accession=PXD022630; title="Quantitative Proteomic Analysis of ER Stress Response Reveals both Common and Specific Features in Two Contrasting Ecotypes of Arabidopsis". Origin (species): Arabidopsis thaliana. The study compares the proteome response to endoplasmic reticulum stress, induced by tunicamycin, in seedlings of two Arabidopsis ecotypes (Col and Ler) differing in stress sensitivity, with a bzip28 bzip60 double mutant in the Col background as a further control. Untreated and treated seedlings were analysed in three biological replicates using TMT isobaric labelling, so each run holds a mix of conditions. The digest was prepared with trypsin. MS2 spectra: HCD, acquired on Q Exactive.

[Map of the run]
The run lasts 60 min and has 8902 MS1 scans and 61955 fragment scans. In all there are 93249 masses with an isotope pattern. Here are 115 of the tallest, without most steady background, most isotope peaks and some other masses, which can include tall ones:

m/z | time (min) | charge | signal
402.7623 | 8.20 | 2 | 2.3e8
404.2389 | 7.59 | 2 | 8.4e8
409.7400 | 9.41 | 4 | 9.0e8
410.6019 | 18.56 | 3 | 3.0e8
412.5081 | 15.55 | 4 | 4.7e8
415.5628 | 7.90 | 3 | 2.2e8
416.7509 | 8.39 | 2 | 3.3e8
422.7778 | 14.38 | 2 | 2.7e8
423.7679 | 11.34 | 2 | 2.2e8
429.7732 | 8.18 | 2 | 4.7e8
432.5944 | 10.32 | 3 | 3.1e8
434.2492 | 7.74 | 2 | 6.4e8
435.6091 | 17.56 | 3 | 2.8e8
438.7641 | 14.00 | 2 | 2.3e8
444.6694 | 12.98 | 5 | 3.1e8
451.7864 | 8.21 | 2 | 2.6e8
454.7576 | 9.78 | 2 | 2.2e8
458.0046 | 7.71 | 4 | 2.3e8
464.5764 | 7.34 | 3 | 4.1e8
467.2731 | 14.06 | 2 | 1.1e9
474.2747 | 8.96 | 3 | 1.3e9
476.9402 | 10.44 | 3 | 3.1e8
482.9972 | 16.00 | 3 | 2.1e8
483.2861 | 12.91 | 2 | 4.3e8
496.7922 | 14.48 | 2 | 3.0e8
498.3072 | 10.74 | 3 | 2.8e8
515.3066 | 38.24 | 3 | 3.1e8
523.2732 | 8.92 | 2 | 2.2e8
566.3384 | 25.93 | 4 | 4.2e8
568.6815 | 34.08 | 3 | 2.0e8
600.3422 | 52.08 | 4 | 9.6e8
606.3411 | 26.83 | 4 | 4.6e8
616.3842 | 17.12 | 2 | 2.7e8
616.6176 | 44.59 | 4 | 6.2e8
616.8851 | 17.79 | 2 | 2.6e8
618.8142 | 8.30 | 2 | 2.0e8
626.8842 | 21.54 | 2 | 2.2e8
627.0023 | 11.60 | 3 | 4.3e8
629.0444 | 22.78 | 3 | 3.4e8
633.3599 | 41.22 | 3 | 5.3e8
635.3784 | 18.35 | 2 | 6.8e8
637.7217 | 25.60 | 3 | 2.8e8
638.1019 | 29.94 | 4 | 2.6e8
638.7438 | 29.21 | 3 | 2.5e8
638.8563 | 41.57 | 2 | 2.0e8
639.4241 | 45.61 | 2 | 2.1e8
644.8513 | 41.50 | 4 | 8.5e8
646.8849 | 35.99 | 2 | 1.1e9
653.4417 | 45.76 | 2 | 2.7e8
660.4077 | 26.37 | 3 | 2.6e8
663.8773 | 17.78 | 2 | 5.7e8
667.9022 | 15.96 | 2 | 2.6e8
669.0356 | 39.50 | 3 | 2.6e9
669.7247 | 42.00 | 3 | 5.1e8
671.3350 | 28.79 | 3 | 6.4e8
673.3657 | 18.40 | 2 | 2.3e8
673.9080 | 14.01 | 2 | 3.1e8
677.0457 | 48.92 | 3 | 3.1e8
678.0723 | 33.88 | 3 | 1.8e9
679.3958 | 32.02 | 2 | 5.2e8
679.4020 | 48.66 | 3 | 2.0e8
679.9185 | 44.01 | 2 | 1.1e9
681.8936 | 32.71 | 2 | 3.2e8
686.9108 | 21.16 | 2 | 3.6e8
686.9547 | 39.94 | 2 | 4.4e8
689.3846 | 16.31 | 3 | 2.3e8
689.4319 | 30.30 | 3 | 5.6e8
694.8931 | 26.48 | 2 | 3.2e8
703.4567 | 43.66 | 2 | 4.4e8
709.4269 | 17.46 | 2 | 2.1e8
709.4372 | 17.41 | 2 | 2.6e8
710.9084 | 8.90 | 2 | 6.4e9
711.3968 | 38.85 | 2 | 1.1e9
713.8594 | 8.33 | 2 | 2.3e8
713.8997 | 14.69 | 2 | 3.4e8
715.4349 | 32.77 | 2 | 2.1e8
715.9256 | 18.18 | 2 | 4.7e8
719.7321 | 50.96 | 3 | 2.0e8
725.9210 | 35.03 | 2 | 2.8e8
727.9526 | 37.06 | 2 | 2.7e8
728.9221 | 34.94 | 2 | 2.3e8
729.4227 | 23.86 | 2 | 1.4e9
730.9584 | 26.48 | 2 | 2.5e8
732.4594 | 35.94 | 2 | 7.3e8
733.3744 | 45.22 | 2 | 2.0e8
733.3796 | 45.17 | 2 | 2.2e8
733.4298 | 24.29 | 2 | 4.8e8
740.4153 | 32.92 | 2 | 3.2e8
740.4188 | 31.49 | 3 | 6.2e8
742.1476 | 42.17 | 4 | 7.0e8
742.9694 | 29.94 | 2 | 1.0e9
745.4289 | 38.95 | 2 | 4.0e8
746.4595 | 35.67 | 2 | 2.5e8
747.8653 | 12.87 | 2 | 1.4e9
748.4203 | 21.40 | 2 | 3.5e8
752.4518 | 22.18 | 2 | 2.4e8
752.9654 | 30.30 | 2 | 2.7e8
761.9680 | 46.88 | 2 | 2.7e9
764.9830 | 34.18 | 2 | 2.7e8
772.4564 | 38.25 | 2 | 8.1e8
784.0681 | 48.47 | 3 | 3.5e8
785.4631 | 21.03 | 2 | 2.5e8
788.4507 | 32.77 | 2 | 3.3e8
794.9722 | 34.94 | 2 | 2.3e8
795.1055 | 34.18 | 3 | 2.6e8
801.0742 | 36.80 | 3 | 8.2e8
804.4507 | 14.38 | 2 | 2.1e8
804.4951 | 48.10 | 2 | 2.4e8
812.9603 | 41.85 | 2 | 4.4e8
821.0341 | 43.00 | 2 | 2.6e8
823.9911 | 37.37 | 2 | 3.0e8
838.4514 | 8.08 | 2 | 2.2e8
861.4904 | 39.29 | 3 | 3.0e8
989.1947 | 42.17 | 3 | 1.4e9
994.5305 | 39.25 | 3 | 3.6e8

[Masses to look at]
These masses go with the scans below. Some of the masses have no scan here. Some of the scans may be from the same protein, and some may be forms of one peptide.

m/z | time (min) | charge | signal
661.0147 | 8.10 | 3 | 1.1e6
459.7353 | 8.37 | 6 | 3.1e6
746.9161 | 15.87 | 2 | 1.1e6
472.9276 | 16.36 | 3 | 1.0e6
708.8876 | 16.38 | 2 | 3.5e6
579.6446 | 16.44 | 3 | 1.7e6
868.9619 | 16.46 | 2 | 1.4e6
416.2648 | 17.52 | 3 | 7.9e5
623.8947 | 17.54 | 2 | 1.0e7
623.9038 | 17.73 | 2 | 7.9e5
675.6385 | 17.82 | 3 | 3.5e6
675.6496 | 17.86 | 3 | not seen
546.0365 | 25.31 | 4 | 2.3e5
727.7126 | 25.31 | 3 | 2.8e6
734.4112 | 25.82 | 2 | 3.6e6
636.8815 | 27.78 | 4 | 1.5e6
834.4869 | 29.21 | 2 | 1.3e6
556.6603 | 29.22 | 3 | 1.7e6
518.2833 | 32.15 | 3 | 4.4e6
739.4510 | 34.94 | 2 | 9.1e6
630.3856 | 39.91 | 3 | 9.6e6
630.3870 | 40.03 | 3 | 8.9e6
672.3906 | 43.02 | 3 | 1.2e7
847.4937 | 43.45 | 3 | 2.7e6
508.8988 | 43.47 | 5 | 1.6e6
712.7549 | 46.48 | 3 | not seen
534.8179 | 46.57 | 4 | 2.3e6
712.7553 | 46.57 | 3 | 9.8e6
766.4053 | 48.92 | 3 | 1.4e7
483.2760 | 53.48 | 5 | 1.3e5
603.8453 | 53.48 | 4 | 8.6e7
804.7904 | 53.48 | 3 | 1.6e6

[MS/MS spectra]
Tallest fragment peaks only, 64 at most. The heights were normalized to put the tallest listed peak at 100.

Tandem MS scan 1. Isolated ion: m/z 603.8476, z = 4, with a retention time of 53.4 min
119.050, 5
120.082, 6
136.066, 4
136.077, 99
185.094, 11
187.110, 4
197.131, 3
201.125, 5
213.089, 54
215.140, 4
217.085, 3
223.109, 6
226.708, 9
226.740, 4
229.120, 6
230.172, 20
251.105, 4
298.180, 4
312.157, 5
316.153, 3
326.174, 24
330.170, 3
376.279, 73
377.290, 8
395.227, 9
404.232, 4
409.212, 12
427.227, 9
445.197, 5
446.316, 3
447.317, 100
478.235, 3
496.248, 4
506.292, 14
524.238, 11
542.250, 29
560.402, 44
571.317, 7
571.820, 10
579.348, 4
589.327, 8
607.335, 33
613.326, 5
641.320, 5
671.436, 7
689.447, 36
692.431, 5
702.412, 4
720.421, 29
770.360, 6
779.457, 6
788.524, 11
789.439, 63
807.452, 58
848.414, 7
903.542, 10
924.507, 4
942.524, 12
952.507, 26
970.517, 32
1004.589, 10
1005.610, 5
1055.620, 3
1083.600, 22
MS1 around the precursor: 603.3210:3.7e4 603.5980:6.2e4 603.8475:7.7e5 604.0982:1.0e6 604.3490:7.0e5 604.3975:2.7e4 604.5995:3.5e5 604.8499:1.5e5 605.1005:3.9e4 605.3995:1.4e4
Annotated peaks: {"y1 +K(+229.16)": 376.28, "y2 +A": 447.32, "y3 +L": 560.40, "y4 +E": 689.45, "y6 +DV": 903.54, "y7 +T": 1004.59, "b3 +(+229.16)-FET": 607.34, "b4 +L": 720.42, "b5 +S": 807.45, "b6 +Y": 970.52, "b7 +L": 1083.60, "y4-H2O": 671.44, "b3-H2O": 589.33, "b4-H2O": 702.41, "b5-H2O": 789.44, "b6-H2O": 952.51, "a4": 692.43, "a5": 779.46, "a6": 942.52, "a7": 1055.62, "internal-PD-CO": 185.09, "internal-TL-H2O": 197.13, "internal-LS": 201.13, "internal-PD": 213.09, "internal-TL": 215.14, "internal-TD": 217.09, "internal-SY-CO": 223.11, "internal-DL": 229.12, "internal-SY": 251.11, "internal-DLT-H2O": 312.16, "internal-TDV": 316.15, "internal-LPD": 326.17, "internal-DLT": 330.17, "internal-PDLT": 427.23, "internal-DLTD": 445.20, "internal-PDLTD": 542.25, "internal-PDLTDV": 641.32, "immonium F": 120.08, "immonium Y": 136.08, "intact tag": 230.17, "y7 M+1": 1005.61}
Interpretation: (+229.16)-FETLSYLPDLTDVELAK(+229.16) [secure, 99%]

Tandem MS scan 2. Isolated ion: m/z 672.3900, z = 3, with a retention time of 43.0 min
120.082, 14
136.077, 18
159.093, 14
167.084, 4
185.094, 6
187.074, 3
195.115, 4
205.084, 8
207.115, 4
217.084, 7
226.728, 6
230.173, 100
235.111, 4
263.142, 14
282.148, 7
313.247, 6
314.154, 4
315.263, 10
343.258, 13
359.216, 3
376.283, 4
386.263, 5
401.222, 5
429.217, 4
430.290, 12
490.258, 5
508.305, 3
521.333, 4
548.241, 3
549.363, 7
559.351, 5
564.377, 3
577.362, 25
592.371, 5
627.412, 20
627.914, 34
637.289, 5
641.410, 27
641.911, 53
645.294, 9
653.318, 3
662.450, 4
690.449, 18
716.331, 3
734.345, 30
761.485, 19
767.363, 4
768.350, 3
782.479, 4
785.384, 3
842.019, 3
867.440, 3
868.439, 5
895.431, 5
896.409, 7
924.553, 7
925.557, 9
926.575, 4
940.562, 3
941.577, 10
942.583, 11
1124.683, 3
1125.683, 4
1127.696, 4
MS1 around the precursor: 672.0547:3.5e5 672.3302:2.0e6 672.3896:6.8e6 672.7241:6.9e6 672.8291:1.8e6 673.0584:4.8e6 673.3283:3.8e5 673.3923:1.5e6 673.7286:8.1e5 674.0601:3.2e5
Annotated peaks: {"y2 +DA": 205.08, "y6": 637.29, "y7 +P": 734.35, "b1 +(+229.16)-I": 343.26, "b2 +S": 430.29, "b3 +F": 577.36, "b4 +I": 690.45, "b5 +A": 761.49, "b6 +Y": 924.55, "b7 2+ +K(+229.16)": 641.41, "y2-H2O": 187.07, "y7-H2O": 716.33, "b3-H2O": 559.35, "a1": 315.26, "a3": 549.36, "a4": 662.45, "internal-PPS": 282.15, "internal-PPSF": 429.22, "internal-PSFTD": 548.24, "internal-AYK(+229.16)": 592.37, "internal-PPSFTD": 645.29, "immonium F": 120.08, "immonium Y": 136.08, "intact tag": 230.17}
Interpretation: (+229.16)-ISFIAYK(+229.16)PPSFTDA [secure, 99%]

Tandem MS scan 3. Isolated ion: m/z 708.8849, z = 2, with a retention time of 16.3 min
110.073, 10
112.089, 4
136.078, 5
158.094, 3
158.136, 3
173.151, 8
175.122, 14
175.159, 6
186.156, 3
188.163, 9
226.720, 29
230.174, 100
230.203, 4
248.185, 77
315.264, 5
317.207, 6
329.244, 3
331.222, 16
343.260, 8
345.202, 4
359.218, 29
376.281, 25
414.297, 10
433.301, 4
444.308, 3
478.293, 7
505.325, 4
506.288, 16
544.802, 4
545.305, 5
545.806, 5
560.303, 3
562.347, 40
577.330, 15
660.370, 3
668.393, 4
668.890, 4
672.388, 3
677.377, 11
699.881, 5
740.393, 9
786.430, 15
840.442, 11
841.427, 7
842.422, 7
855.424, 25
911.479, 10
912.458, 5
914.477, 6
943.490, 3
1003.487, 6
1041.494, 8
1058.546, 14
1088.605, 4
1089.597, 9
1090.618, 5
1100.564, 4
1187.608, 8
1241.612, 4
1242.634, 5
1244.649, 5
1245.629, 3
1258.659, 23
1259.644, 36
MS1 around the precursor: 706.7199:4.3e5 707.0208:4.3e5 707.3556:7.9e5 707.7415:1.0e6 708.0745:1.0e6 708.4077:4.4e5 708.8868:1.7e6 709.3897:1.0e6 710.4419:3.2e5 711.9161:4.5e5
Annotated peaks: {"y1 +K(+229.16)": 376.28, "y2 +E": 505.33, "y3 +G": 562.35, "y4 +D": 677.38, "y5 +Y": 840.44, "y6 +A": 911.48, "y7 +F": 1058.55, "b1 +(+229.16)-E": 359.22, "b2 +F": 506.29, "b3 +A": 577.33, "b4 +Y": 740.39, "b5 +D": 855.42, "b7 +GE": 1041.49, "a1": 331.22, "a2": 478.29, "precursor-H2O 2+": 699.88, "immonium Y": 136.08, "intact tag": 230.17}
Interpretation: (+229.16)-EFAYDGEK(+229.16) [secure, 99%]

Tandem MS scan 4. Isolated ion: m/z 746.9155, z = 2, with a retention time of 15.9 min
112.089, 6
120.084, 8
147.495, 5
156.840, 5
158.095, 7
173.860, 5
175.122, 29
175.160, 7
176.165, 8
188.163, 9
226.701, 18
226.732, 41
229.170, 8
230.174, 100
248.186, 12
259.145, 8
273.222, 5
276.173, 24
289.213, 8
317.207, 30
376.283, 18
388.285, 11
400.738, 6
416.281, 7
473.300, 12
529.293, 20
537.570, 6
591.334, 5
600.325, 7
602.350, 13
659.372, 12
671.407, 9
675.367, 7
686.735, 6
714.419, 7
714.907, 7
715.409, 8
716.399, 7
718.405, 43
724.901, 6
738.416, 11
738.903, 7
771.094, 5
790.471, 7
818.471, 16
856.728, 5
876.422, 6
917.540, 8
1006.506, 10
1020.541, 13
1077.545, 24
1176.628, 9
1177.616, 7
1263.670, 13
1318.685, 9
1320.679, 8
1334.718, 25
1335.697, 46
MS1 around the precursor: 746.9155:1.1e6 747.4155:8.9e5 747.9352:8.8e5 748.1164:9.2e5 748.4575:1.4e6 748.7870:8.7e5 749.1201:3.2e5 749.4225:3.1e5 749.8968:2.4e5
Annotated peaks: {"y1 +R": 175.12, "y2 +T": 276.17, "y6": 675.37, "y9 +PTF": 1020.54, "y10 +G": 1077.55, "y11 +V": 1176.63, "b1 +(+229.16)-S": 317.21, "b2 +V": 416.28, "b3 +G": 473.30, "b5 +PT": 671.41, "b6 +F": 818.47, "b7 +V": 917.54, "b11": 1318.69, "y1-NH3": 158.10, "y2-NH3": 259.15, "a1": 289.21, "a2": 388.29, "a6": 790.47, "precursor-NH3 2+": 738.42, "immonium R-NH3": 112.09, "immonium F": 120.08, "intact tag": 230.17, "y11 M+1": 1177.62}
Interpretation: (+229.16)-SVGPTFVGNETR [secure, 99%]

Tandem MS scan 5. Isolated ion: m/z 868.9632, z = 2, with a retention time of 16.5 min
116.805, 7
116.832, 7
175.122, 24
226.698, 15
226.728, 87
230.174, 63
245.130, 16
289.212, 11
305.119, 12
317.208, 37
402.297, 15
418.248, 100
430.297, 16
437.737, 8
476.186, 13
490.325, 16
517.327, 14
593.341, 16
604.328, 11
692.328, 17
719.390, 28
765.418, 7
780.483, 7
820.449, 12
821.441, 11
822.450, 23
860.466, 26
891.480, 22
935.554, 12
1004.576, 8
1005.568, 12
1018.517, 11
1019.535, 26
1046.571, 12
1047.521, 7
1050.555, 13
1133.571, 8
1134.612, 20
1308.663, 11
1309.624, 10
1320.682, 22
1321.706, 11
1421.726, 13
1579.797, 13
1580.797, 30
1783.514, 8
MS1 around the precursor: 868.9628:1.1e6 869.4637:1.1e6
Annotated peaks: {"y1 +R": 175.12, "y4 +GVS": 418.25, "y6 +AD": 604.33, "y10": 1018.52, "b1 +(+229.16)-S": 317.21, "b2 +L": 430.30, "b3 +S": 517.33, "b5 +SD": 719.39, "b6 +T": 820.45, "b7 +A": 891.48, "b8 +L": 1004.58, "y2-NH3": 245.13, "a1": 289.21, "a2": 402.30, "precursor-NH3 2+": 860.47, "intact tag": 230.17, "b6 M+1": 821.44}
Interpretation: (+229.16)-SLSSDTALEADGVSR [secure, 99%]

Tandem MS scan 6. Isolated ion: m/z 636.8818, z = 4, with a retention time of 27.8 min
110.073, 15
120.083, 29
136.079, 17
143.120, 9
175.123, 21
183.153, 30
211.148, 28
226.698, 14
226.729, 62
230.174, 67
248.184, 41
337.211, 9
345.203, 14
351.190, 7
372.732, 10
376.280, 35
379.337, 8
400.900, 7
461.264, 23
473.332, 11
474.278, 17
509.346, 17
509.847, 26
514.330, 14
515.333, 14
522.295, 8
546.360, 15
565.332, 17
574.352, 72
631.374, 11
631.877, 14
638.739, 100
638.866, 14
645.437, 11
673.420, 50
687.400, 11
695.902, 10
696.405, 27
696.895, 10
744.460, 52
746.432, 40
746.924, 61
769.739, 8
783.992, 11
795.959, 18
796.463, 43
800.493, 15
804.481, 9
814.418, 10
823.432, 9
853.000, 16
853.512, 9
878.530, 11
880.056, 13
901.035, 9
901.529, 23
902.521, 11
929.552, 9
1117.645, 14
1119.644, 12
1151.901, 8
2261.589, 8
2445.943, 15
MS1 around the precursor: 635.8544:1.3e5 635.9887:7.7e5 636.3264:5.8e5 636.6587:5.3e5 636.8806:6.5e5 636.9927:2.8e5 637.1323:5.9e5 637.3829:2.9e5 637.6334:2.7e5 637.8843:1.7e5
Annotated peaks: {"y1 +K(+229.16)": 376.28, "y4 2+ +FHK(+229.16)": 509.35, "y6 2+ +ED": 631.37, "y7 2+ +E": 695.90, "y8 2+ +T": 746.43, "y9 2+ +V": 795.96, "y11 2+ +PL": 901.04, "b3 +(+229.16)-SGS": 461.26, "b4 +I": 574.35, "b5 +V": 673.42, "b6 +A": 744.46, "y7-NH3 2+": 687.40, "a4": 546.36, "immonium H": 110.07, "immonium F": 120.08, "intact tag": 230.17, "y6 2+ M+1": 631.88, "y8 2+ M+1": 746.92}
Interpretation: (+229.16)-SGSIVAPLVTEEDFHK(+229.16)K(+229.16) [secure, 99%]

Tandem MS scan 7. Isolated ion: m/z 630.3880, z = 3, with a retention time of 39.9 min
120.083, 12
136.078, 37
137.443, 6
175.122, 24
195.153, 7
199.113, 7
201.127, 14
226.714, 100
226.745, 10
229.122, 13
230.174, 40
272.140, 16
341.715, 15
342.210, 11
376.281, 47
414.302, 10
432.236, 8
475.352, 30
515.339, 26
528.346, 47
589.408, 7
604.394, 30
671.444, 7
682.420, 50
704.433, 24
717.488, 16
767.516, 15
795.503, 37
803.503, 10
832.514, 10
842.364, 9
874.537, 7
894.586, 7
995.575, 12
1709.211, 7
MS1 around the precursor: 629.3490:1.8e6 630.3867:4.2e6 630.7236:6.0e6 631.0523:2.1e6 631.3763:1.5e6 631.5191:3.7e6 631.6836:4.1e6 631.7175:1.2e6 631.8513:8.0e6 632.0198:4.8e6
Annotated peaks: {"y1 +K(+229.16)": 376.28, "y2 +V": 475.35, "y3 +E": 604.39, "y4 +I": 717.49, "y5 +D": 832.51, "y6 +Y": 995.58, "b2 +(+229.16)-AL": 414.30, "b3 +N": 528.35, "b5 +PG": 682.42, "b6 +L": 795.50, "b7 +V": 894.59, "a6": 767.52, "internal-DI-CO": 201.13, "internal-DI": 229.12, "internal-IEV": 342.21, "immonium Y": 136.08, "intact tag": 230.17}
Interpretation: (+229.16)-ALNPGLVYDIEVK(+229.16) [secure, 99%]
Probably mixed in: (+229.16)-FVIDVANTMK(+229.16)PTP/3 at m/z 631.04, with b3 589.41, y4 671.44, b4 704.43, b5 803.50, b6 874.54

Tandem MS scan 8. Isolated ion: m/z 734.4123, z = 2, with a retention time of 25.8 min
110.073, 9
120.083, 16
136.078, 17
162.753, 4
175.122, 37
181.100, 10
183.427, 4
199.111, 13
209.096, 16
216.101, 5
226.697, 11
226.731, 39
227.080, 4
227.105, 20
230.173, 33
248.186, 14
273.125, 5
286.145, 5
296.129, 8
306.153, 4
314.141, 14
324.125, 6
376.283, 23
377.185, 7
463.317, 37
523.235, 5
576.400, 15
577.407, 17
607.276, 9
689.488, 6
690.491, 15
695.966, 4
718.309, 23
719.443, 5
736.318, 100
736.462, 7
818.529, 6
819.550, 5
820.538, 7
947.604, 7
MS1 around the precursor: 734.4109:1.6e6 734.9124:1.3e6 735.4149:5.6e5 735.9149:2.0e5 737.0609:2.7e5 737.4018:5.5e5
Annotated peaks: none made
Interpretation: no peptide assigned

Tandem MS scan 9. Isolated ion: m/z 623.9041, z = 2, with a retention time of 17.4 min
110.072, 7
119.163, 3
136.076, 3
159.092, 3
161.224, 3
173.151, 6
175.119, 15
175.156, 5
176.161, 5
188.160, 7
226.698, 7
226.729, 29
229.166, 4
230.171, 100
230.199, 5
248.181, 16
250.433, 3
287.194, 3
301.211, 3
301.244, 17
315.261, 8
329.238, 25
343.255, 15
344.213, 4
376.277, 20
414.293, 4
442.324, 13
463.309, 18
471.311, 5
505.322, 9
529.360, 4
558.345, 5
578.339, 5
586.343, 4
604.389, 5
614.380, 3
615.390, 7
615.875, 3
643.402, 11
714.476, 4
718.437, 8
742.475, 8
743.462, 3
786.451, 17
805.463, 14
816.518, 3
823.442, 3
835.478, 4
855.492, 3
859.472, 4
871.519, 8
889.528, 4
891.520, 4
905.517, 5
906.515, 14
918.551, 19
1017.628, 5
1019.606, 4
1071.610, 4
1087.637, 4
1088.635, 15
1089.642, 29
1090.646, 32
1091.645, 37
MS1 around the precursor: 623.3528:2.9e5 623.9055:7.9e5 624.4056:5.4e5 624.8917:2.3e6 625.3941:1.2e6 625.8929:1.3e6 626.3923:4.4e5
Annotated peaks: {"y1 +K(+229.16)": 376.28, "y2 +E": 505.32, "y3 +V": 604.39, "y4 +N": 718.44, "y5 +S": 805.46, "y6 +L": 918.55, "b1 +(+229.16)-V": 329.24, "b2 +L": 442.32, "b3 +S": 529.36, "b4 +N": 643.40, "b5 +V": 742.48, "b6 +E": 871.52, "a1": 301.24, "a5": 714.48, "precursor-NH3 2+": 615.39, "intact tag": 230.17}
Interpretation: (+229.16)-VLSNVEK(+229.16) [secure, 99%]
Probably mixed in: (+229.16)-LAGSLDSK(+229.16)/2 at m/z 624.88, with b2 414.29, y2 463.31, b3 471.31, b4 558.35, y3 578.34, b6 786.45, y6 835.48, y7 906.52

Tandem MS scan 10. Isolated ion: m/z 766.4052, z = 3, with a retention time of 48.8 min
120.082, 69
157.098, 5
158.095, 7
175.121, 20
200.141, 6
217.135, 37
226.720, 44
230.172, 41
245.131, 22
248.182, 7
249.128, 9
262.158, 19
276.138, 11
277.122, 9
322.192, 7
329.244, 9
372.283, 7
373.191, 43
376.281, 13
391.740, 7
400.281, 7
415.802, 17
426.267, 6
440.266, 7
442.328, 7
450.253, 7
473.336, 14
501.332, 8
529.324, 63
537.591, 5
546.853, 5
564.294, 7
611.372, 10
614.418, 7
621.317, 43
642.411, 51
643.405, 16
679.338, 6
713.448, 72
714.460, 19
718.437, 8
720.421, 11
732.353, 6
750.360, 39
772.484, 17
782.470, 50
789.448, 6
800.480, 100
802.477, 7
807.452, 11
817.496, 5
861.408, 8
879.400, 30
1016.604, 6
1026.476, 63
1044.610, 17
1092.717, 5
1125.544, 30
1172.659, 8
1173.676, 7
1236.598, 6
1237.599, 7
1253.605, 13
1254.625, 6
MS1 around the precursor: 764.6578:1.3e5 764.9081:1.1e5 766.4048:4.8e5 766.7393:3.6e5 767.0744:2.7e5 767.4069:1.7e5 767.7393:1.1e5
Annotated peaks: {"y1 +R": 175.12, "y2 +F": 322.19, "y3 +Q": 450.25, "y4 +N": 564.29, "y5 +G": 621.32, "y6 +E": 750.36, "y7 +E": 879.40, "y8 +F": 1026.48, "y9 +V": 1125.54, "y10 +Q": 1253.61, "b2 +(+229.16)-GI": 400.28, "b3 +E": 529.32, "b4 +I": 642.41, "b5 +A": 713.45, "b6 +S": 800.48, "b8 +PF": 1044.61, "b9 +Q": 1172.66, "y1-NH3": 158.10, "y6-H2O": 732.35, "b6-H2O": 782.47, "a2": 372.28, "a3": 501.33, "a4": 614.42, "a6": 772.48, "a8": 1016.60, "internal-PF-CO": 217.14, "internal-PF": 245.13, "internal-FE-CO": 249.13, "internal-FQ": 276.14, "internal-FE": 277.12, "internal-PFQ": 373.19, "immonium F": 120.08, "intact tag": 230.17, "b4 M+1": 643.41, "b5 M+1": 714.46, "b9 M+1": 1173.68, "y10 M+1": 1254.63}
Interpretation: (+229.16)-GIEIASPFQVFEEGNQFR [secure, 99%]

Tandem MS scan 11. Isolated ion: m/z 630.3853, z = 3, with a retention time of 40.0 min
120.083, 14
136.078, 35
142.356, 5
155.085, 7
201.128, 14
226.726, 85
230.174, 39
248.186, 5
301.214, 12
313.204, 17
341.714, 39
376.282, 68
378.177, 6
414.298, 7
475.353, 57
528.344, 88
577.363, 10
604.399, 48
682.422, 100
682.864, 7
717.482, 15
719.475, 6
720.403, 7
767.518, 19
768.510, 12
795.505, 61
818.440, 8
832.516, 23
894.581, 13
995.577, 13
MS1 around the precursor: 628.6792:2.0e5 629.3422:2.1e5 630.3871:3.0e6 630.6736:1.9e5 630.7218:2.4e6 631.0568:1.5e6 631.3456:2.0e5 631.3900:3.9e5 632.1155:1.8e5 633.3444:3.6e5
The same precursor as scan 7 and at about the same time. The peaks in common include that scan's b6, b7, y1, y2, y3, y4, y5 and y6.
Annotated peaks: {"y1 +K(+229.16)": 376.28, "y2 +V": 475.35, "y3 +E": 604.40, "y4 +I": 717.48, "y5 +D": 832.52, "y6 +Y": 995.58, "b1 +(+229.16)-A": 301.21, "b2 +L": 414.30, "b3 +N": 528.34, "b5 +PG": 682.42, "b6 +L": 795.51, "b7 +V": 894.58, "a6": 767.52, "internal-PG": 155.09, "internal-VYD": 378.18, "immonium Y": 136.08, "intact tag": 230.17, "a6 M+1": 768.51}
Interpretation: (+229.16)-ALNPGLVYDIEVK(+229.16) [secure, 99%]

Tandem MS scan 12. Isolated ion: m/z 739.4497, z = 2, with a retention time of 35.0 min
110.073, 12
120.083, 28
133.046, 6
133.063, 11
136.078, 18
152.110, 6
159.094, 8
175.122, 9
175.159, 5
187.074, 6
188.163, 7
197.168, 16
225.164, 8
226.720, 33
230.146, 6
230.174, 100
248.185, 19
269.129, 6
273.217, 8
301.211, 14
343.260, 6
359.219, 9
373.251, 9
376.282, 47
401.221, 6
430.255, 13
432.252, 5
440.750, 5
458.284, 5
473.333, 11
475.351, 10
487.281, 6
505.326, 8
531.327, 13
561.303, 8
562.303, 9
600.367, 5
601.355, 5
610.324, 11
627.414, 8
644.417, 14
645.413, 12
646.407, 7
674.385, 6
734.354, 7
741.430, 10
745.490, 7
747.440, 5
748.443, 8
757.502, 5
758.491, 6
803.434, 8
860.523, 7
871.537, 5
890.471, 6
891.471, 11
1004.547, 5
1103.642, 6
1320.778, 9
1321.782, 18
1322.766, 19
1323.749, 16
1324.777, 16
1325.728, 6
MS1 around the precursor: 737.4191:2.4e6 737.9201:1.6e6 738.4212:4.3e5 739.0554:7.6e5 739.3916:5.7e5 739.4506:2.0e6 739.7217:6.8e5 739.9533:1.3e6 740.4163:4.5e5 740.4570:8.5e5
Annotated peaks: {"y1 +K(+229.16)": 376.28, "y2 +V": 475.35, "b1 +(+229.16)-A": 301.21, "b2 +E": 430.26, "b3 +M": 561.30, "b4 +I": 674.39, "b5 +E": 803.43, "b6 +S": 890.47, "a1": 273.22, "intact tag": 230.17}
Interpretation: (+229.16)-AEMIESLVK(+229.16) [secure, 99%]

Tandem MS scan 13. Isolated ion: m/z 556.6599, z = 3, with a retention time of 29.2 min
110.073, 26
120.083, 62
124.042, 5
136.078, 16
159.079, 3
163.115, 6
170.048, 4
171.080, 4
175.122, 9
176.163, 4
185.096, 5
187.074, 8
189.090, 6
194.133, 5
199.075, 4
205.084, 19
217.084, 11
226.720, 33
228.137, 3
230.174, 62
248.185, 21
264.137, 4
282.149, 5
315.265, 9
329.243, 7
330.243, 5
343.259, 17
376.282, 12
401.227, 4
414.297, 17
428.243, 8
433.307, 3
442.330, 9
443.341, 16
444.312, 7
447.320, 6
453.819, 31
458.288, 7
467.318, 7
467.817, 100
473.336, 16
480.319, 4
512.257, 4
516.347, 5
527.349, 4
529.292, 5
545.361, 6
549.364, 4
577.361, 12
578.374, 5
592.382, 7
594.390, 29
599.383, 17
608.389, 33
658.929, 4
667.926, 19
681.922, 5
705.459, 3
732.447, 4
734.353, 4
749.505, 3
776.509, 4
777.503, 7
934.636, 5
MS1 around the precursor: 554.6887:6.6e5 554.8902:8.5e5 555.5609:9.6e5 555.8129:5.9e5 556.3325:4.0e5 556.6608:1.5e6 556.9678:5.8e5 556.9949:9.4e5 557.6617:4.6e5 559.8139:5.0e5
Compared with scan 2, this peptide measures about 347.19 Da lighter. Shared peaks include scan 2's b1, y2 and y7. Moved by the same mass, divided by the ion's charge: that scan's b5 to 414.30 (b2 here), b6 to 577.36 (b3 here), b7 2+ to 467.82 (b4 2+ here).
Annotated peaks: {"y2 +DA": 205.08, "y7": 734.35, "b1 +(+229.16)-I": 343.26, "b2 +A": 414.30, "b3 +Y": 577.36, "b4 +K(+229.16)": 934.64, "b4 2+": 467.82, "b5 2+ +P": 516.35, "b7 2+ +PS": 608.39, "b8 2+ +F": 681.92, "b9 2+ +T": 732.45, "y2-H2O": 187.07, "b7-H2O 2+": 599.38, "a1": 315.27, "a3": 549.36, "internal-PS": 185.10, "internal-TD-CO": 189.09, "internal-TD-H2O": 199.08, "internal-TD": 217.08, "internal-PPS-H2O": 264.14, "internal-PPS": 282.15, "internal-AYK(+229.16)": 592.38, "immonium F": 120.08, "immonium Y": 136.08, "intact tag": 230.17, "b3 M+1": 578.37}
Interpretation: (+229.16)-IAYK(+229.16)PPSFTDA [secure, 99%]

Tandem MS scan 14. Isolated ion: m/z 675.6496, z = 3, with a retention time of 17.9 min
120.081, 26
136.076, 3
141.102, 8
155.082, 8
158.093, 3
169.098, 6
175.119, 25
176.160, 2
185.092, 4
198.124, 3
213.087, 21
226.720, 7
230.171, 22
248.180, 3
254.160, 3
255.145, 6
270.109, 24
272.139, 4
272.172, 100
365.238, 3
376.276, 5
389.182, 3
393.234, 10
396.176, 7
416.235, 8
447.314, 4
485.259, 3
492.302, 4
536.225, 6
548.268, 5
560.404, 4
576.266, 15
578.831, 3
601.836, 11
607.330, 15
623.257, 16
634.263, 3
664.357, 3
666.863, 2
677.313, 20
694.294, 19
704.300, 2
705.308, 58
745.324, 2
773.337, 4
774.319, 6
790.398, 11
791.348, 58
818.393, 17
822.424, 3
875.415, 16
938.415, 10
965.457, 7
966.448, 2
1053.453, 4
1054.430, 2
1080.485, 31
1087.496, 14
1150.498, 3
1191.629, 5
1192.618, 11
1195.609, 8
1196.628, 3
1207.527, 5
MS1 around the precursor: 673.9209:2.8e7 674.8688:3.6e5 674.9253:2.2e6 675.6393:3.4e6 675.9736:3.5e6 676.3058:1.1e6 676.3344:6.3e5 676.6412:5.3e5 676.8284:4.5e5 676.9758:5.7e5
Annotated peaks: {"y1 +R": 175.12, "y4 +SC(+57.02)N": 536.23, "y5 +S": 623.26, "y6 +A": 694.29, "y7 +P": 791.35, "y7 2+": 396.18, "y8 +F": 938.42, "y9 +D": 1053.45, "y10 +P": 1150.50, "y11 +G": 1207.53, "b2 +(+229.16)-GE": 416.24, "b3 +C(+57.02)": 576.27, "b4 +E": 705.31, "b5 +I": 818.39, "b6 +G": 875.42, "b8 +PD": 1087.50, "y1-NH3": 158.09, "y2-NH3": 272.14, "y7-H2O": 773.34, "y7-NH3": 774.32, "a3": 548.27, "a4": 677.31, "a5": 790.40, "internal-PA-CO": 141.10, "internal-GP": 155.08, "internal-PA": 169.10, "internal-PD-CO": 185.09, "internal-PD": 213.09, "internal-GPD": 270.11, "immonium F": 120.08, "intact tag": 230.17}
Interpretation: (+229.16)-GEC(+57.02)EIGPDFPASSC(+57.02)NR [secure, 99%]
Probably mixed in: (+229.16)-YVDGWDDPR/2 at m/z 676.34, with y2 272.17, b2 492.30, b3 607.33, b4 664.36, y6 745.32, b6 965.46, b7 1080.49

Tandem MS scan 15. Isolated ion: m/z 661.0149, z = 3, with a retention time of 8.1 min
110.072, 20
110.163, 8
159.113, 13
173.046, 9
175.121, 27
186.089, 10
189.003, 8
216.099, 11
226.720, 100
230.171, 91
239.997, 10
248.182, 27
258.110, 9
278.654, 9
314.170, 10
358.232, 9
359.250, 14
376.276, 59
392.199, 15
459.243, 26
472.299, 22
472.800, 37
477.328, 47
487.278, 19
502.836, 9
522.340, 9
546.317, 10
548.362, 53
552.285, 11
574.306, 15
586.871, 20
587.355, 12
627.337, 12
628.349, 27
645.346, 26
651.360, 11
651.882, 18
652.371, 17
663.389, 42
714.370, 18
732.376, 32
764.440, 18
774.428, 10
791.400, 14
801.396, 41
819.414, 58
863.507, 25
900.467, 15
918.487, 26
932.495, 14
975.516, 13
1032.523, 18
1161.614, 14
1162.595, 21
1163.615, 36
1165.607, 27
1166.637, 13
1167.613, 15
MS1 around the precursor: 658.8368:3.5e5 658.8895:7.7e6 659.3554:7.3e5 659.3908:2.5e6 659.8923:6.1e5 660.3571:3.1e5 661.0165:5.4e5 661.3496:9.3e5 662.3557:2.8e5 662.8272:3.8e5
Annotated peaks: {"y1 +K(+229.16)": 376.28, "y2 +T": 477.33, "y3 +A": 548.36, "y4 +D": 663.39, "y5 +T": 764.44, "b1 +(+229.16)-Q": 358.23, "b2 +E": 487.28, "b3 +S": 574.31, "b4 +A": 645.35, "b5 +S": 732.38, "b6 +S": 819.41, "b7 +V": 918.49, "b8 +N": 1032.52, "y1-NH3": 359.25, "y7-NH3": 932.50, "b4-H2O": 627.34, "b5-H2O": 714.37, "b6-H2O": 801.40, "b7-H2O": 900.47, "a3": 546.32, "internal-NA": 186.09, "internal-NT": 216.10, "intact tag": 230.17}
Interpretation: (+229.16)-QESASSVNANTDATK(+229.16) [probable, 90%]

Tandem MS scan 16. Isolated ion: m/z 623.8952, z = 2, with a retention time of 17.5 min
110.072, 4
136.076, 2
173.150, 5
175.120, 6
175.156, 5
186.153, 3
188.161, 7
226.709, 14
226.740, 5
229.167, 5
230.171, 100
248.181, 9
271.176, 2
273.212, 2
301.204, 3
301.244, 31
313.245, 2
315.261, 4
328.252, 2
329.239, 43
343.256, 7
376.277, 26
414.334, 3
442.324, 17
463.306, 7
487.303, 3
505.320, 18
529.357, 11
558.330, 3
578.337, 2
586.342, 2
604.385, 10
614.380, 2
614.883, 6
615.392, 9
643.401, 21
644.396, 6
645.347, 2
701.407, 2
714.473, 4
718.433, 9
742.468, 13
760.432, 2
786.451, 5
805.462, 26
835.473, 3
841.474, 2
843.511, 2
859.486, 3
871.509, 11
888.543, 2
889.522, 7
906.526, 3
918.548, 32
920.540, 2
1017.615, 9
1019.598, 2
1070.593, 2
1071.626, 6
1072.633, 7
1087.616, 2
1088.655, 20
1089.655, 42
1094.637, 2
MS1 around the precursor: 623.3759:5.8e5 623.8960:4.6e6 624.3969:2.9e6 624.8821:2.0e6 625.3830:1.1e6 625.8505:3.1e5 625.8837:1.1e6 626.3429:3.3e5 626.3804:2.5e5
The same precursor as scan 9 and at about the same time. Shared peaks include scan 9's b5, b6, y1, y2, y3, y4, y5 and y6.
Annotated peaks: {"y1 +K(+229.16)": 376.28, "y2 +E": 505.32, "y3 +V": 604.39, "y4 +N": 718.43, "y5 +S": 805.46, "y6 +L": 918.55, "b1 +(+229.16)-V": 329.24, "b2 +L": 442.32, "b3 +S": 529.36, "b4 +N": 643.40, "b5 +V": 742.47, "b6 +E": 871.51, "y2-H2O": 487.30, "y4-NH3": 701.41, "a1": 301.24, "a2": 414.33, "a5": 714.47, "a6": 843.51, "precursor-H2O 2+": 614.88, "intact tag": 230.17, "b4 M+1": 644.40}
Interpretation: (+229.16)-VLSNVEK(+229.16) [secure, 99%]

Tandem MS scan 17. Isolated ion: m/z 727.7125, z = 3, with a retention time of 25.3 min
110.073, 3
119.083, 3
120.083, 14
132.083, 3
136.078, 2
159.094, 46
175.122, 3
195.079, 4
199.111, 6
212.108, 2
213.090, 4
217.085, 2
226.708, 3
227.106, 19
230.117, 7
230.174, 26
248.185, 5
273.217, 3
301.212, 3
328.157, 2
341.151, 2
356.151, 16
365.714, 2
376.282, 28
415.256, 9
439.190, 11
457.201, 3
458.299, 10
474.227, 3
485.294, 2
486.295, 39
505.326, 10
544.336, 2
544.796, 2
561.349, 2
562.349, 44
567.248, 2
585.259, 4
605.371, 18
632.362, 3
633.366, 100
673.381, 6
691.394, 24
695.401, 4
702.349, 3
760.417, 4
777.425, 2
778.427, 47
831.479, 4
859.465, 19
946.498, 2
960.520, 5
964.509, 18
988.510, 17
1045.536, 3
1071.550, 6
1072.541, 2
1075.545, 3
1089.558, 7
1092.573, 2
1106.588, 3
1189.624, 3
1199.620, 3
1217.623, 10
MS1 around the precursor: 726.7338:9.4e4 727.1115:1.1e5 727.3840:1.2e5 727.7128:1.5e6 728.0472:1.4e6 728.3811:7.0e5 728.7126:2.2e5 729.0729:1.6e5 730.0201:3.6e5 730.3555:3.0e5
Annotated peaks: {"y1 +K(+229.16)": 376.28, "y2 +E": 505.33, "y3 +G": 562.35, "y4 +E": 691.39, "y5 +S": 778.43, "y6 +W": 964.51, "y7 +Q": 1092.57, "b1 +(+229.16)-A": 301.21, "b2 +N": 415.26, "b3 +A": 486.30, "b4 +F": 633.37, "b6 +PE": 859.47, "b7 +E": 988.51, "b8 +T": 1089.56, "b9 +Q": 1217.62, "y3-H2O": 544.34, "y4-H2O": 673.38, "y5-H2O": 760.42, "y6-H2O": 946.50, "y7-NH3": 1075.55, "b8-H2O": 1071.55, "b8-NH3": 1072.54, "a1": 273.22, "a3": 458.30, "a4": 605.37, "a6": 831.48, "a7": 960.52, "a9": 1189.62, "internal-PE-CO": 199.11, "internal-TQ-H2O": 212.11, "internal-SE": 217.09, "internal-PE": 227.11, "internal-TQ": 230.12, "internal-PEE": 356.15, "internal-PEET": 457.20, "internal-PEETQ": 585.26, "immonium F": 120.08, "immonium W": 159.09, "intact tag": 230.17}
Interpretation: (+229.16)-ANAFPEETQWSEGEK(+229.16) [secure, 99%]

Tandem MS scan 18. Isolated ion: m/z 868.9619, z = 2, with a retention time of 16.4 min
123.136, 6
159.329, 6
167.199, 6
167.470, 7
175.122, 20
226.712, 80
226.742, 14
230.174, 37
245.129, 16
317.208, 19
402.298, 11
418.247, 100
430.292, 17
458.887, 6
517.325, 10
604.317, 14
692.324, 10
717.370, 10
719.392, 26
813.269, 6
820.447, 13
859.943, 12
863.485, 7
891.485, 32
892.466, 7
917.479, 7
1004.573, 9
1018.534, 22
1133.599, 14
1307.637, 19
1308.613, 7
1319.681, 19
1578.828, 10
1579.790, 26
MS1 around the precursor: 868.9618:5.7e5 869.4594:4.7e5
Same precursor as scan 5 and at about the same time. Recurring here: that scan's b5, b6, b7, b8, y1, y4, y6 and y10.
Annotated peaks: {"y1 +R": 175.12, "y4 +GVS": 418.25, "y6 +AD": 604.32, "y9 +ALE": 917.48, "y10 +T": 1018.53, "y13 +SSD": 1307.64, "b1 +(+229.16)-S": 317.21, "b2 +L": 430.29, "b3 +S": 517.33, "b5 +SD": 719.39, "b6 +T": 820.45, "b7 +A": 891.49, "b8 +L": 1004.57, "b9 +E": 1133.60, "b11 +AD": 1319.68, "y2-NH3": 245.13, "a2": 402.30, "a7": 863.49, "precursor-H2O 2+": 859.94, "intact tag": 230.17}
Interpretation: (+229.16)-SLSSDTALEADGVSR [secure, 99%]

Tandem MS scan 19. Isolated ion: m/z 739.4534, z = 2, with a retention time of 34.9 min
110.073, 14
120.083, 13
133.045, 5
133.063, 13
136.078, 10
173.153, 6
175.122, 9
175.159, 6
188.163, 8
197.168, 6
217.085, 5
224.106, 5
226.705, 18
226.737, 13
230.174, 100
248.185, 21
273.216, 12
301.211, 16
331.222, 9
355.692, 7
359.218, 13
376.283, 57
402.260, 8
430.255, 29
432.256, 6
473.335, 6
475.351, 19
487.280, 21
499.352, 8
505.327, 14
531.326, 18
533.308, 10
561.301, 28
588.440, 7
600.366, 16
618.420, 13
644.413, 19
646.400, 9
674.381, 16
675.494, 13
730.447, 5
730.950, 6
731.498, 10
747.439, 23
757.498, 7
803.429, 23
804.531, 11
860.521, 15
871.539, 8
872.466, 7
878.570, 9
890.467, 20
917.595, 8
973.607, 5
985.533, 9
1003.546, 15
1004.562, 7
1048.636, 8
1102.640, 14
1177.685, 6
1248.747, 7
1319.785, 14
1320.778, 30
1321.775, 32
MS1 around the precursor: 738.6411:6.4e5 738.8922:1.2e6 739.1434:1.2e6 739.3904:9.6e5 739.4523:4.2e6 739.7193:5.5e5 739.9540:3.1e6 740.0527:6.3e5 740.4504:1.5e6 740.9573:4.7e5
Same precursor as scan 12 and at about the same time. Recurring here: scan 12's b1, b2, b3, b4, b5, b6, y1 and y2.
Annotated peaks: {"y1 +K(+229.16)": 376.28, "y2 +V": 475.35, "y3 +L": 588.44, "y5 +ES": 804.53, "y6 +I": 917.60, "y7 +M": 1048.64, "y8 +E": 1177.69, "b1 +(+229.16)-A": 301.21, "b2 +E": 430.26, "b3 +M": 561.30, "b4 +I": 674.38, "b5 +E": 803.43, "b6 +S": 890.47, "b7 +L": 1003.55, "b8 +V": 1102.64, "b6-H2O": 872.47, "b7-H2O": 985.53, "a1": 273.22, "a2": 402.26, "a3": 533.31, "precursor-H2O 2+": 730.45, "precursor-NH3 2+": 730.95, "intact tag": 230.17, "b7 M+1": 1004.56}
Interpretation: (+229.16)-AEMIESLVK(+229.16) [secure, 99%]

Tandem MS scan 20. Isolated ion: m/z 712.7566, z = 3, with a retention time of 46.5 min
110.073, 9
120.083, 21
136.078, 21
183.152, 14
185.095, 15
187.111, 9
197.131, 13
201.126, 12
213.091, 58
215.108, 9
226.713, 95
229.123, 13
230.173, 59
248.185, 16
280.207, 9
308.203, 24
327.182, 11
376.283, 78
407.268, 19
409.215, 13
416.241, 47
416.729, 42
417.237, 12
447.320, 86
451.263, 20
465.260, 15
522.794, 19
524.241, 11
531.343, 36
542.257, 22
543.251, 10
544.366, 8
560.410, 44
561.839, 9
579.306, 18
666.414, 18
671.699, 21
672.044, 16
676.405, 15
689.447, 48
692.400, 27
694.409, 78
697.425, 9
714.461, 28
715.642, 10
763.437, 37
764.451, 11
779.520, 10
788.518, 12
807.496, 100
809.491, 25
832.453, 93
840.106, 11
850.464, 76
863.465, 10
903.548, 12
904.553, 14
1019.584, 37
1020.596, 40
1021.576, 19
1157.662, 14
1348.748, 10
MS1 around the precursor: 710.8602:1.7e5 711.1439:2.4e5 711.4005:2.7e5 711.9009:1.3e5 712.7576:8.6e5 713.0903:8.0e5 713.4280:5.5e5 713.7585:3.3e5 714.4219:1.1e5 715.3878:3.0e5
Compared with scan 1, the neutral mass is about 276.11 Da lighter. The peaks in common include that scan's y1, y2, y3, y4 and y6. Moved by the same mass: that scan's b5 to 531.34 (b3 here), b6 to 694.41 (b4 here), b7 to 807.50 (b5 here).
Annotated peaks: {"y1 +K(+229.16)": 376.28, "y2 +A": 447.32, "y3 +L": 560.41, "y4 +E": 689.45, "y5 +V": 788.52, "y6 +D": 903.55, "b3 +(+229.16)-TLS": 531.34, "b4 +Y": 694.41, "b5 +L": 807.50, "b6 +P": 904.55, "b7 +D": 1019.58, "b10 +LTD": 1348.75, "b4-H2O": 676.41, "a4": 666.41, "internal-PDLTD": 542.26, "immonium Y": 136.08, "intact tag": 230.17, "internal-PDLTD M+1": 543.25, "b7 M+1": 1020.60}
Interpretation: (+229.16)-TLSYLPDLTDVELAK(+229.16) [secure, 99%]

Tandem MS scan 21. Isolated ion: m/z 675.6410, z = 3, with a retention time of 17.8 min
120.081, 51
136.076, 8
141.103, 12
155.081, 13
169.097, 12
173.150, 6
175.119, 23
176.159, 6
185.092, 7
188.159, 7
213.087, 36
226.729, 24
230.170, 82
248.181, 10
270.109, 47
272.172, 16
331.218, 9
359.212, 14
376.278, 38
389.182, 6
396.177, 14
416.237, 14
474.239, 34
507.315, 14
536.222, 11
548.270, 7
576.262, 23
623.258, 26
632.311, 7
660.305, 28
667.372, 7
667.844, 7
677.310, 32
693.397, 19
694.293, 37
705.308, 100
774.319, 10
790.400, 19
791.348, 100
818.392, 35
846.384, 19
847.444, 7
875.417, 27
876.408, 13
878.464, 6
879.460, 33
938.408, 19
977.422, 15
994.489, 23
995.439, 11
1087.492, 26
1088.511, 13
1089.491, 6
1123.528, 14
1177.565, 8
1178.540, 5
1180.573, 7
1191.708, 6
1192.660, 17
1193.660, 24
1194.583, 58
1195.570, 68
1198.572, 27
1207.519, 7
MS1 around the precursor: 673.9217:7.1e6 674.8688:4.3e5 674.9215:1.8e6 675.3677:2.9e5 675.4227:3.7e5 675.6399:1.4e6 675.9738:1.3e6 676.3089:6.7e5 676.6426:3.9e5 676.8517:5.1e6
Same precursor as scan 14 and at about the same time. Shared peaks include scan 14's y1, y4, y5, y6, y7, y7 2+, y8 and y11.
Annotated peaks: {"y1 +R": 175.12, "y4 +SC(+57.02)N": 536.22, "y5 +S": 623.26, "y6 +A": 694.29, "y7 +P": 791.35, "y7 2+": 396.18, "y8 +F": 938.41, "y11 +GPD": 1207.52, "b2 +(+229.16)-GE": 416.24, "b3 +C(+57.02)": 576.26, "b4 +E": 705.31, "b5 +I": 818.39, "b6 +G": 875.42, "b8 +PD": 1087.49, "y7-NH3": 774.32, "a3": 548.27, "a4": 677.31, "a5": 790.40, "internal-GPD": 270.11, "immonium F": 120.08, "intact tag": 230.17, "b6 M+1": 876.41, "b8 M+1": 1088.51}
Interpretation: (+229.16)-GEC(+57.02)EIGPDFPASSC(+57.02)NR [probable, 90%]

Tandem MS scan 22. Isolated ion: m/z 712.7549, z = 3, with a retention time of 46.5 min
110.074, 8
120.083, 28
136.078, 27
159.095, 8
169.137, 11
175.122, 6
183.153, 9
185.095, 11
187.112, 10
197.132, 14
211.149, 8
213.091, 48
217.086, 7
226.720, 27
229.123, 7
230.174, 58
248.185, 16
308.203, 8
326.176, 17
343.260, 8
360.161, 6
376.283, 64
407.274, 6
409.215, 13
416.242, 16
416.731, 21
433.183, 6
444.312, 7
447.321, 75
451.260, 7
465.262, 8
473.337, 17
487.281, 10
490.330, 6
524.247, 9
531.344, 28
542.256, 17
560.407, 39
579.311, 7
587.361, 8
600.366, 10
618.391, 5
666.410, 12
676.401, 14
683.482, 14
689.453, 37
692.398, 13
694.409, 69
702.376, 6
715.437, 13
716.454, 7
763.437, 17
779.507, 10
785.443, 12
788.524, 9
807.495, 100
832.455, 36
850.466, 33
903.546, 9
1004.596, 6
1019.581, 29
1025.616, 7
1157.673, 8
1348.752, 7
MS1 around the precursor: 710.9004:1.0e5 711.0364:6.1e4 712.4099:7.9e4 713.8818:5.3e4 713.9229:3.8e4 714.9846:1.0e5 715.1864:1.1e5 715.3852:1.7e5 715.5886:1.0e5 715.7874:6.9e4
Same precursor as scan 20 and at about the same time. Shared peaks include that scan's b7, b10, y1, y2, y3, y4, y5 and y6.
Annotated peaks: {"y1 +K(+229.16)": 376.28, "y2 +A": 447.32, "y3 +L": 560.41, "y4 +E": 689.45, "y5 +V": 788.52, "y6 +D": 903.55, "y7 +T": 1004.60, "b2 +(+229.16)-TL": 444.31, "b3 +S": 531.34, "b4 +Y": 694.41, "b5 +L": 807.50, "b7 +PD": 1019.58, "b10 +LTD": 1348.75, "b4-H2O": 676.40, "a4": 666.41, "a5": 779.51, "internal-LP-CO": 183.15, "internal-PD-CO": 185.10, "internal-LP": 211.15, "internal-PD": 213.09, "internal-TD": 217.09, "internal-DL": 229.12, "internal-LPD": 326.18, "internal-PDLTD": 542.26, "immonium Y": 136.08, "intact tag": 230.17}
Interpretation: (+229.16)-TLSYLPDLTDVELAK(+229.16) [secure, 99%]

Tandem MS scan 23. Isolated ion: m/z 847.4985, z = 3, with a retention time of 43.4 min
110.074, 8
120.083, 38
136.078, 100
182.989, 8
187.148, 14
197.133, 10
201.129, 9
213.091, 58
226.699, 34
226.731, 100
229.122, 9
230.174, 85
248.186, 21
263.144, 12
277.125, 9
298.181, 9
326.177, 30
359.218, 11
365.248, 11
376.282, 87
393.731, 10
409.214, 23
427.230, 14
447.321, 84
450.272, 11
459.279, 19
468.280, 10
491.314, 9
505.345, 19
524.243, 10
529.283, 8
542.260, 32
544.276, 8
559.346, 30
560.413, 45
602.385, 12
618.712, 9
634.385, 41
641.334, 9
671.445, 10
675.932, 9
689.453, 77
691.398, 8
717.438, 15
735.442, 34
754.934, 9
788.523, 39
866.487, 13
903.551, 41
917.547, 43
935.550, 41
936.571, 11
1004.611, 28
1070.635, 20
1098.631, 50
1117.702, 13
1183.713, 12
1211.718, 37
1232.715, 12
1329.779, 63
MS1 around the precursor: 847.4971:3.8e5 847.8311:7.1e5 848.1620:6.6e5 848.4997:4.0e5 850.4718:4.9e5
Against scan 1, the neutral mass is about 128.11 Da heavier. Shared peaks include scan 1's y1, y2, y3, y4, y6 and y7. Moved by the same mass: scan 1's b3 to 735.44 (b4 here), b5 to 935.55 (b6 here), b6 to 1098.63 (b7 here), b7 to 1211.72 (b8 here).
Annotated peaks: {"y1 +K(+229.16)": 376.28, "y2 +A": 447.32, "y3 +L": 560.41, "y4 +E": 689.45, "y5 +V": 788.52, "y6 +D": 903.55, "y7 +T": 1004.61, "y8 +L": 1117.70, "y8 2+": 559.35, "y9 +D": 1232.72, "y10 +P": 1329.78, "b2 +K(+229.16)F": 505.35, "b3 +E": 634.39, "b4 +T": 735.44, "b6 +LS": 935.55, "b6 2+": 468.28, "b7 +Y": 1098.63, "b8 +L": 1211.72, "y4-H2O": 671.45, "b4-H2O": 717.44, "b4-H2O 2+": 359.22, "b6-H2O": 917.55, "b6-H2O 2+": 459.28, "a7": 1070.64, "a8": 1183.71, "internal-LS": 201.13, "internal-PD": 213.09, "internal-DL": 229.12, "internal-FE": 277.13, "internal-LPD": 326.18, "internal-PDLT": 427.23, "internal-PDLTD": 542.26, "internal-PDLTDV": 641.33, "immonium F": 120.08, "immonium Y": 136.08, "intact tag": 230.17}
Interpretation: K(+229.16)FETLSYLPDLTDVELAK(+229.16) [secure, 98%]

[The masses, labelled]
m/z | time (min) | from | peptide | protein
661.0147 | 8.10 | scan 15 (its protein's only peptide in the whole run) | (+229.16)-QESASSVNANTDATK(+229.16) | SS2 (rests on one peptide)
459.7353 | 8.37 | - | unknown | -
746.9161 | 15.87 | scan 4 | (+229.16)-SVGPTFVGNETR | Anthranilate phosphoribosyltransferase (F4I5H7)
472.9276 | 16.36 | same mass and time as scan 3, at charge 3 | (+229.16)-EFAYDGEK(+229.16) | AGO4
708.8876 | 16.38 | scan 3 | (+229.16)-EFAYDGEK(+229.16) | AGO4
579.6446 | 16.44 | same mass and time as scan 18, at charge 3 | (+229.16)-SLSSDTALEADGVSR | Anthranilate phosphoribosyltransferase (F4I5H7)
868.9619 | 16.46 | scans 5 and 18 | (+229.16)-SLSSDTALEADGVSR | Anthranilate phosphoribosyltransferase (F4I5H7)
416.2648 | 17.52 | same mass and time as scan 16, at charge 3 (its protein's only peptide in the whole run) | (+229.16)-VLSNVEK(+229.16) | RIQ2 (rests on one peptide)
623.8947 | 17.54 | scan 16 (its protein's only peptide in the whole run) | (+229.16)-VLSNVEK(+229.16) | RIQ2 (rests on one peptide)
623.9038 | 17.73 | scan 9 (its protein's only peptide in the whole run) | (+229.16)-VLSNVEK(+229.16) | RIQ2 (rests on one peptide)
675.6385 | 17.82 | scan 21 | (+229.16)-GEC(+57.02)EIGPDFPASSC(+57.02)NR | SBT1.4
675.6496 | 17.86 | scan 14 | (+229.16)-GEC(+57.02)EIGPDFPASSC(+57.02)NR | SBT1.4
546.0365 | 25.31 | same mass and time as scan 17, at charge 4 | (+229.16)-ANAFPEETQWSEGEK(+229.16) | Anthranilate phosphoribosyltransferase (F4I5H7)
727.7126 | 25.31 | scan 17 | (+229.16)-ANAFPEETQWSEGEK(+229.16) | Anthranilate phosphoribosyltransferase (F4I5H7)
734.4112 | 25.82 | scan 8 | unknown | -
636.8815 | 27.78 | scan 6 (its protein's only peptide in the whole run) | (+229.16)-SGSIVAPLVTEEDFHK(+229.16)K(+229.16) | At3g46100 (rests on one peptide)
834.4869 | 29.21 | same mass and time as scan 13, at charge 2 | (+229.16)-IAYK(+229.16)PPSFTDA | RBCS-1B
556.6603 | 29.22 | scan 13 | (+229.16)-IAYK(+229.16)PPSFTDA | RBCS-1B
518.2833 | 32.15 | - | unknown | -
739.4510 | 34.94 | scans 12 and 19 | (+229.16)-AEMIESLVK(+229.16) | AGO4
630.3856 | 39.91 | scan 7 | (+229.16)-ALNPGLVYDIEVK(+229.16) | SBT1.4
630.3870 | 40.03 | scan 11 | (+229.16)-ALNPGLVYDIEVK(+229.16) | SBT1.4
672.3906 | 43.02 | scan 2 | (+229.16)-ISFIAYK(+229.16)PPSFTDA | RBCS-1B
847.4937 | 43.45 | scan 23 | K(+229.16)FETLSYLPDLTDVELAK(+229.16) | RBCS-1B
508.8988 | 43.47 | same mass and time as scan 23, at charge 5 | K(+229.16)FETLSYLPDLTDVELAK(+229.16) | RBCS-1B
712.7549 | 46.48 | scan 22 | (+229.16)-TLSYLPDLTDVELAK(+229.16) | RBCS-1B
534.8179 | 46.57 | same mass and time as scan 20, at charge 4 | (+229.16)-TLSYLPDLTDVELAK(+229.16) | RBCS-1B
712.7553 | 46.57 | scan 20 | (+229.16)-TLSYLPDLTDVELAK(+229.16) | RBCS-1B
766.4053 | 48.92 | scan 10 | (+229.16)-GIEIASPFQVFEEGNQFR | AGO4
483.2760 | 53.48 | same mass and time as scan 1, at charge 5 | (+229.16)-FETLSYLPDLTDVELAK(+229.16) | RBCS-1B
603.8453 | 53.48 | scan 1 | (+229.16)-FETLSYLPDLTDVELAK(+229.16) | RBCS-1B
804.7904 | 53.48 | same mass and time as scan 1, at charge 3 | (+229.16)-FETLSYLPDLTDVELAK(+229.16) | RBCS-1B

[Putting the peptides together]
- Scans 1, 2, 13, 20, 22 and 23: 5 peptides of Ribulose bisphosphate carboxylase small subunit 1B, chloroplastic (RBCS-1B, P10796). These scans cover residues 66-83 and 168-181 of its 181 residues.
- Scans 3, 10, 12 and 19: 3 peptides of Protein argonaute 4 (AGO4, Q9ZVD5). These scans cover residues 127-134, 535-552 and 700-708 of its 924 residues.
- Scans 4, 5, 17 and 18: 3 peptides of Anthranilate phosphoribosyltransferase (At1g70570, F4I5H7). These scans cover residues 156-170, 204-215 and 520-534 of its 632 residues.
- Scans 7, 11, 14 and 21: 2 peptides of Subtilisin-like protease SBT1.4 (SBT1.4, Q9LVJ1). These scans cover residues 166-181 and 613-625 of its 777 residues.